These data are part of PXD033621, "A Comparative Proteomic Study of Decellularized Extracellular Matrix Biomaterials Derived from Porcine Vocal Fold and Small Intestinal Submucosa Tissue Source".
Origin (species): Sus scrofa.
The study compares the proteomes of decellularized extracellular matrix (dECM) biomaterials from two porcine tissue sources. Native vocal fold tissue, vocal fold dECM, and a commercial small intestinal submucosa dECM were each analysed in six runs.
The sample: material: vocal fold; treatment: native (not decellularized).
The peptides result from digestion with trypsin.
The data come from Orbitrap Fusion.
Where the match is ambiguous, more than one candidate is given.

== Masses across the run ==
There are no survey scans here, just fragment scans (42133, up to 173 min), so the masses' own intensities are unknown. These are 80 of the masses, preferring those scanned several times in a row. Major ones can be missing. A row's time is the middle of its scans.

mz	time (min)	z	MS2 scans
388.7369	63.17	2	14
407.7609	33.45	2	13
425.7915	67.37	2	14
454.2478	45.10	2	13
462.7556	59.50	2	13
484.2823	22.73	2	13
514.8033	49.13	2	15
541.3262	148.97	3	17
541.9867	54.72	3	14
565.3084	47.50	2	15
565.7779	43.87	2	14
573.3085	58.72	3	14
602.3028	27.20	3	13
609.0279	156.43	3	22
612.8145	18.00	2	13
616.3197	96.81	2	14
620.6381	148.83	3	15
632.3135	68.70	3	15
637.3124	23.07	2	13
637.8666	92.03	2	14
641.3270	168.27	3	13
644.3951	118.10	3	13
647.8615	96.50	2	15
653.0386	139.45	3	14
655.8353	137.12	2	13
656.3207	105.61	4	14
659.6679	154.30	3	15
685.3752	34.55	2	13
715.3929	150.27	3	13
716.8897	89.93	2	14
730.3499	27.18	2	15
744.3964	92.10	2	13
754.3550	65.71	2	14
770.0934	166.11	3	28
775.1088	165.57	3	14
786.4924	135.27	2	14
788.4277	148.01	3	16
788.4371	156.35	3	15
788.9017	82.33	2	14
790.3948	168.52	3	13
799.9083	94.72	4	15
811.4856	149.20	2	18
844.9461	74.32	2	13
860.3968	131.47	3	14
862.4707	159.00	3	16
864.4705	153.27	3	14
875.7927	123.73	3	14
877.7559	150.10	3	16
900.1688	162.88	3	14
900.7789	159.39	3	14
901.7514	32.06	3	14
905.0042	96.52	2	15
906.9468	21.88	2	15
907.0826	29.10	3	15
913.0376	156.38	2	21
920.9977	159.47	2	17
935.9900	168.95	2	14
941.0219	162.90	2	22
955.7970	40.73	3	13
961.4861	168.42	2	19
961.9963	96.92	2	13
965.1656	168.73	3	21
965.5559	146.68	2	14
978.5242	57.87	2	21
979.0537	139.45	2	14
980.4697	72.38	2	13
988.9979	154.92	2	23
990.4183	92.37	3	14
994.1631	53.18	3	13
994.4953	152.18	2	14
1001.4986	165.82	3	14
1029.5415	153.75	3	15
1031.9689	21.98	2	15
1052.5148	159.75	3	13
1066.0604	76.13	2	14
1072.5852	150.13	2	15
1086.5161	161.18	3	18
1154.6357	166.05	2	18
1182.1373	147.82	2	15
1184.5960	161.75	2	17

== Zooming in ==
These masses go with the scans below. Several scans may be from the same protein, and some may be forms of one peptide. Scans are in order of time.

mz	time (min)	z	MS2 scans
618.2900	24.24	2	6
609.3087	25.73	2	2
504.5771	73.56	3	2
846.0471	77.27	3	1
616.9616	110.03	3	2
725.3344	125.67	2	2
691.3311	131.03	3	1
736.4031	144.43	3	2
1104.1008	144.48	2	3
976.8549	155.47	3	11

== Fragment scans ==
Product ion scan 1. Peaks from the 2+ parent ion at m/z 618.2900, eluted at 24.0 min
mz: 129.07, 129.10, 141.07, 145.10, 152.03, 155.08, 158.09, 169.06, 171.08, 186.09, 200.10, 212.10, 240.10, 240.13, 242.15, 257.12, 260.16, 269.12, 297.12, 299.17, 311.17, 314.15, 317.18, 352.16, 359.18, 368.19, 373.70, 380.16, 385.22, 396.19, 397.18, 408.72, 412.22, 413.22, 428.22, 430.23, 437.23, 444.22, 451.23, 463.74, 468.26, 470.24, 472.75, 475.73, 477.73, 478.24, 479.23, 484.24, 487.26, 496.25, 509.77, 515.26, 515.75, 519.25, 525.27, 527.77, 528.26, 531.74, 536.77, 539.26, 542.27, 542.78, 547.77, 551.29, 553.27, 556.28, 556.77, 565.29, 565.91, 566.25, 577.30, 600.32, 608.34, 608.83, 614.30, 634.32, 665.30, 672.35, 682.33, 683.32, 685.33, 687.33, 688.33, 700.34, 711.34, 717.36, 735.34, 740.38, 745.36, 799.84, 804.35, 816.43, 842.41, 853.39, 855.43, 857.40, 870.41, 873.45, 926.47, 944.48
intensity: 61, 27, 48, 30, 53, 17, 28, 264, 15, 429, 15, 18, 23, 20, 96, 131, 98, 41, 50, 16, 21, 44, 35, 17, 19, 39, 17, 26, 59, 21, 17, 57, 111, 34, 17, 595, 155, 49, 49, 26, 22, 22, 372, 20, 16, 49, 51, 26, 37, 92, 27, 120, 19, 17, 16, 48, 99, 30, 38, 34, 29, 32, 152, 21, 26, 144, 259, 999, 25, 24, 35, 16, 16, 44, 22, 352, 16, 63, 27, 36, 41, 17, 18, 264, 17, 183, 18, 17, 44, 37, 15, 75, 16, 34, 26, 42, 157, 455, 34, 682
Sequence: unknown

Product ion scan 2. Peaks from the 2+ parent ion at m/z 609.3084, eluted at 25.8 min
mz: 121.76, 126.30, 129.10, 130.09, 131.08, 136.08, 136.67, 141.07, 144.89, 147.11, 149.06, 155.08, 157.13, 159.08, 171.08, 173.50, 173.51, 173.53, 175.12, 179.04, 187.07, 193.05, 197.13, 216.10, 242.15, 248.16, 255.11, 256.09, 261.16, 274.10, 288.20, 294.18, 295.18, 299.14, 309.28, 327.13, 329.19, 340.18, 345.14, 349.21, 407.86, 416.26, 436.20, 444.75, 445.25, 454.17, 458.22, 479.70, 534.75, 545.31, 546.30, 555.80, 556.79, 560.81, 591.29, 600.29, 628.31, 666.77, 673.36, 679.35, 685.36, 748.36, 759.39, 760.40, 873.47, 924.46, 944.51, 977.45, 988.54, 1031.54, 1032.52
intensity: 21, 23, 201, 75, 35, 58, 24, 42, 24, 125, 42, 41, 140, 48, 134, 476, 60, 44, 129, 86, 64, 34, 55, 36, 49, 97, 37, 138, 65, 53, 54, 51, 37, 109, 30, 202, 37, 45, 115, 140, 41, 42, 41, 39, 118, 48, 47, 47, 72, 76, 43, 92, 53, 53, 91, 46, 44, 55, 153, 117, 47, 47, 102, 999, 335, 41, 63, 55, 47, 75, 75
Sequence: ADSAISQEQLR - confident
Ion assignments: 159.08 -> a2 | 175.12 -> y1 | 187.07 -> b2 | 256.09 -> b3-H2O | 274.10 -> b3 | 288.20 -> y2 | 327.13 -> b4-H2O | 345.14 -> b4 | 416.26 -> y3 | 458.22 -> b5 | 545.31 -> y4 | 673.36 -> y5 | 760.40 -> y6 | 873.47 -> y7 | 944.51 -> y8 | 1031.54 -> y9

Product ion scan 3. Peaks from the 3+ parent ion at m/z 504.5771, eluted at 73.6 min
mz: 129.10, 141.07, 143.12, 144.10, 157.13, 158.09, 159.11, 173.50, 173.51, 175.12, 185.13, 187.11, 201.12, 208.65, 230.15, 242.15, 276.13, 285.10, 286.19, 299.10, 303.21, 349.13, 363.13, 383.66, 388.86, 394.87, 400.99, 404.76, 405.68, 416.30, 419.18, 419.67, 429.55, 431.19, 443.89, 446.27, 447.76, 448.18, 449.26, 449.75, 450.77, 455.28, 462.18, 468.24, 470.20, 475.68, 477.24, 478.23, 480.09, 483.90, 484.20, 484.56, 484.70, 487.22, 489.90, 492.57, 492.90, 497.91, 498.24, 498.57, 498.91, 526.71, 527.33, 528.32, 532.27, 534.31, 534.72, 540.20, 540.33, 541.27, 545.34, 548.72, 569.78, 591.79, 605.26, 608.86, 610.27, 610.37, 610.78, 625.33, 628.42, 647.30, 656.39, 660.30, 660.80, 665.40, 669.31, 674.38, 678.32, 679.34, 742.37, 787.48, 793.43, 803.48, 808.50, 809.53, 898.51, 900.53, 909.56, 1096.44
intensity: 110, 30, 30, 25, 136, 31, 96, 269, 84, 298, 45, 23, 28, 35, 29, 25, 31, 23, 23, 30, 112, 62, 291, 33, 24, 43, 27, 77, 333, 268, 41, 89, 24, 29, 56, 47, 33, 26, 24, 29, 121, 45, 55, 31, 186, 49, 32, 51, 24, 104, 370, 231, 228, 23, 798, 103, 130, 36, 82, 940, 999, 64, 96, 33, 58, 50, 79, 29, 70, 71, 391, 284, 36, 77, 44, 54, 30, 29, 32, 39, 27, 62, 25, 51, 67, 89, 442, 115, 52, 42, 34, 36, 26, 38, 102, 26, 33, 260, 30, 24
Sequence: no confident match

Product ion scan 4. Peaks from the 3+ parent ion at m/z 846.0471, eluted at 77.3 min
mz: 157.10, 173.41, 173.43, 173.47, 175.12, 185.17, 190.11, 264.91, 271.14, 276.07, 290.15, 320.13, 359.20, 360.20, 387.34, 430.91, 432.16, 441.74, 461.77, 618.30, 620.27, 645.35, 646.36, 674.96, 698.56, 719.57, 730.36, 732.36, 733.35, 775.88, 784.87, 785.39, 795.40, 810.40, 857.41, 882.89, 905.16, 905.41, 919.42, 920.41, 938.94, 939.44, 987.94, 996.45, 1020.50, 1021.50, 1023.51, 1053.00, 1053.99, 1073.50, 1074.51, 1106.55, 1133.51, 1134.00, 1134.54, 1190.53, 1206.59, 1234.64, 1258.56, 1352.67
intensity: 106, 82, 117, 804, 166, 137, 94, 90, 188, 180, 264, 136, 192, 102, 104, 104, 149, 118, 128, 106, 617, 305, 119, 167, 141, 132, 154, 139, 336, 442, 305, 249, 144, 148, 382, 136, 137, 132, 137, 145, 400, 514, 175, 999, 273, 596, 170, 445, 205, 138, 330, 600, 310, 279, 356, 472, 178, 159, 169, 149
Sequence: GVNC(+58.01)IDYYSGGDKPYLISGADDR - confident
Ion assignments: 157.10 -> b2 | 175.12 -> y1 | 271.14 -> b3 | 276.07 -> NC(+58.01) internal | 290.15 -> y2 | 432.16 -> b4 | 620.27 -> y6 | 732.36 -> y14++ | 733.35 -> y7 | 775.88 -> y15++ | 857.41 -> y16++ | 938.94 -> y17++ | 939.44 -> y17++ iso1 | 987.94 -> y18-NH3++ | 996.45 -> y18++ | 1053.00 -> y19++ | 1106.55 -> y10 | 1133.51 -> y20++ | 1190.53 -> y21++ | 1234.64 -> y11

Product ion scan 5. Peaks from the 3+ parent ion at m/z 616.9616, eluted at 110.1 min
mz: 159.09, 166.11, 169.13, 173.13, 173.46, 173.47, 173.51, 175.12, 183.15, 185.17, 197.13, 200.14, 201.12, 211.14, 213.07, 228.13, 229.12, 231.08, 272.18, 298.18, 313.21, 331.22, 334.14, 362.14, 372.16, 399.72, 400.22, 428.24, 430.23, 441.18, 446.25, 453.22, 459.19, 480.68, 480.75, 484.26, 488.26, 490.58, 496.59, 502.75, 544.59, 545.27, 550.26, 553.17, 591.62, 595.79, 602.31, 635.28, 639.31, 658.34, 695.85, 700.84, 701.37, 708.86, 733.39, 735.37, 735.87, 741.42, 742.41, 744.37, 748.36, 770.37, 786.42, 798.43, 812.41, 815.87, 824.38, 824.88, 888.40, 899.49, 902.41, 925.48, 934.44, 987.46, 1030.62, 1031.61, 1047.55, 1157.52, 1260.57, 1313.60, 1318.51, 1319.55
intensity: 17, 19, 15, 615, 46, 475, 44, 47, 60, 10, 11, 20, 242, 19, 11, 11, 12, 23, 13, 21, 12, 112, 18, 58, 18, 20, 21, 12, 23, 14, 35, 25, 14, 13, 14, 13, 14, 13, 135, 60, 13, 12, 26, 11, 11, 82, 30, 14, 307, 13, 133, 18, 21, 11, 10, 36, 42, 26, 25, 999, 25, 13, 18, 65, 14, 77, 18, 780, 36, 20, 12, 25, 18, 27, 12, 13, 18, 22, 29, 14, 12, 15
Sequence: SLC(+58.01)PISWVSAWDDRR - confident
Ion assignments: 159.09 -> imm. W | 166.11 -> y2++ | 173.13 -> a2 | 175.12 -> y1 | 183.15 -> PI-CO internal | 201.12 -> b2 | 211.14 -> PI internal | 298.18 -> PIS internal | 313.21 -> y2-H2O | 331.22 -> y2 | 334.14 -> a3 | 362.14 -> b3 | 372.16 -> LC(+58.01)P internal | 428.24 -> y3-H2O | 441.18 -> b4-H2O | 446.25 -> y3 | 453.22 -> y7++ | 459.19 -> b4 | 496.59 -> y12+++ | 502.75 -> y8++ | 550.26 -> y13+++ | 595.79 -> y9++ | 639.31 -> y10++ | 695.85 -> y11++ | 735.37 -> y12-H2O++ | 735.87 -> y12-H2O++ iso1 | 744.37 -> y12++ | 815.87 -> y13-H2O++ | 824.88 -> y13++ | 888.40 -> y7-NH3 | 987.46 -> y8-NH3 | 1260.57 -> y10-NH3

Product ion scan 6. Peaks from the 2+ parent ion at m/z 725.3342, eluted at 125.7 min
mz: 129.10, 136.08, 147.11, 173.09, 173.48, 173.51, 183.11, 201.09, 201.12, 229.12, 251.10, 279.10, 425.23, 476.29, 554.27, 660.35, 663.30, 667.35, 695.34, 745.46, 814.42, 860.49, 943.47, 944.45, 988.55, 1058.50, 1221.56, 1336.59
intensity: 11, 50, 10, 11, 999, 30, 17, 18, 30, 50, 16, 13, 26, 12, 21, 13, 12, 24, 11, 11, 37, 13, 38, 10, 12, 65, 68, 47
Sequence: IDYDEFLEFMK - confident
Ion assignments: 129.10 -> y1-H2O | 136.08 -> imm. Y | 147.11 -> y1 | 201.12 -> a2 | 229.12 -> b2 | 425.23 -> y3 | 554.27 -> y4 | 667.35 -> y5 | 814.42 -> y6 | 943.47 -> y7 | 1058.50 -> y8 | 1221.56 -> y9 | 1336.59 -> y10

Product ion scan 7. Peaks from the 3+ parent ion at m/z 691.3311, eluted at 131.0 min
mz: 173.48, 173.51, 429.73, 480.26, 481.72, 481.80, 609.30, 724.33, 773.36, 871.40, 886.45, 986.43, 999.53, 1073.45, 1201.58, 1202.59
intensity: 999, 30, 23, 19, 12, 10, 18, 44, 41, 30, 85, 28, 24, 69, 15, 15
Sequence: AGLRVC(+58.01)DLLSDFDEFSAR - fairly confident
Ion assignments: 480.26 -> y4 | 609.30 -> y5 | 724.33 -> y6 | 773.36 -> b7 | 871.40 -> y7 | 886.45 -> b8 | 986.43 -> y8 | 999.53 -> b9 | 1073.45 -> y9 | 1201.58 -> b11 | 1202.59 -> b11 iso1

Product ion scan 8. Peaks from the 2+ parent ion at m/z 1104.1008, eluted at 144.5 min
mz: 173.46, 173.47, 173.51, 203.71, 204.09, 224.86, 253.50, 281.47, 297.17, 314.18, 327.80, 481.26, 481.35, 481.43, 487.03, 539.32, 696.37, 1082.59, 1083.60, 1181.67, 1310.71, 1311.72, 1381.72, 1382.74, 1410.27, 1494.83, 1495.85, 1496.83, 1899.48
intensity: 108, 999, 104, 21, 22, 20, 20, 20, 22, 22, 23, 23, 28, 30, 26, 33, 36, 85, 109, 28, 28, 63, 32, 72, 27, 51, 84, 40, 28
Sequence: EALAQTVLAEVPTQLVSYFK - fairly confident
Ion assignments: 314.18 -> b3 | 696.37 -> b7-NH3 | 1082.59 -> y9 | 1083.60 -> y9 iso1 | 1181.67 -> y10 | 1310.71 -> y11 | 1381.72 -> y12 | 1494.83 -> y13 | 1495.85 -> y13 iso1

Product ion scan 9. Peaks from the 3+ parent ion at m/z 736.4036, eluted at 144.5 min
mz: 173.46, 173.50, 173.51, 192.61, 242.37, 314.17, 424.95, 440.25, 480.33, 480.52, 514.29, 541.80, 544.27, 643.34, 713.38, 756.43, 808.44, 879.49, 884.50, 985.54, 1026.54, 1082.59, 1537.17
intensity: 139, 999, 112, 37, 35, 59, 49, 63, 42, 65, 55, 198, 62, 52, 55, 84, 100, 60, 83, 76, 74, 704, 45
Sequence: EALAQTVLAEVPTQLVSYFK - fairly confident
Ion assignments: 314.17 -> b3 | 440.25 -> PTQL internal | 541.80 -> y9++ | 544.27 -> y4 | 643.34 -> y5 | 713.38 -> b7 | 756.43 -> y6 | 879.49 -> b9-H2O | 884.50 -> y7 | 985.54 -> y8 | 1026.54 -> b10 | 1082.59 -> y9

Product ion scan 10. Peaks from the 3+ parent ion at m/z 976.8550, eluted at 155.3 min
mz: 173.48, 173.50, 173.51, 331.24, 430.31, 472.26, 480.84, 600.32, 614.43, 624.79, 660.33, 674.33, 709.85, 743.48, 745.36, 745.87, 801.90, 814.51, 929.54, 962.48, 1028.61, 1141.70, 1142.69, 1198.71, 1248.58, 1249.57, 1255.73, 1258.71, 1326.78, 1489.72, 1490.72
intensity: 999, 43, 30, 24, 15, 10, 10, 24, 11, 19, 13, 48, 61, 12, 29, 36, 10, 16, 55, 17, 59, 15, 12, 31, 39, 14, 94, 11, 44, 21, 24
Sequence: VAGMLQSFQGNDVAAIAGGLVDAEALVALK - confident
Ion assignments: 331.24 -> y3 | 430.31 -> y4 | 472.26 -> b5 | 600.32 -> b6 | 614.43 -> y6 | 743.48 -> y7 | 814.51 -> y8 | 929.54 -> y9 | 962.48 -> b9 | 1028.61 -> y10 | 1141.70 -> y11 | 1198.71 -> y12 | 1248.58 -> b12 | 1255.73 -> y13 | 1326.78 -> y14 | 1489.72 -> b15 | 1490.72 -> b15 iso1

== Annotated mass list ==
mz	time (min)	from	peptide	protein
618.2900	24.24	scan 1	unknown	-
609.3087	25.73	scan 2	ADSAISQEQLR	PACSIN3
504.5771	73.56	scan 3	unknown	-
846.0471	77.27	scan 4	GVNC(+58.01)IDYYSGGDKPYLISGADDR	COPB2
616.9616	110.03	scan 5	SLC(+58.01)PISWVSAWDDRR	a variant or close relative of COX6B
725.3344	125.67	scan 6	IDYDEFLEFMK	TNNC1
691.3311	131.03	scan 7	AGLRVC(+58.01)DLLSDFDEFSAR	ADSS1
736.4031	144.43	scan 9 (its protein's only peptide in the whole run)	EALAQTVLAEVPTQLVSYFK	CPNE1 (rests on one peptide)
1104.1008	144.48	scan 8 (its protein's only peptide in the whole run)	EALAQTVLAEVPTQLVSYFK	CPNE1 (rests on one peptide)
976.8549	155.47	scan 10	VAGMLQSFQGNDVAAIAGGLVDAEALVALK	NDUFS1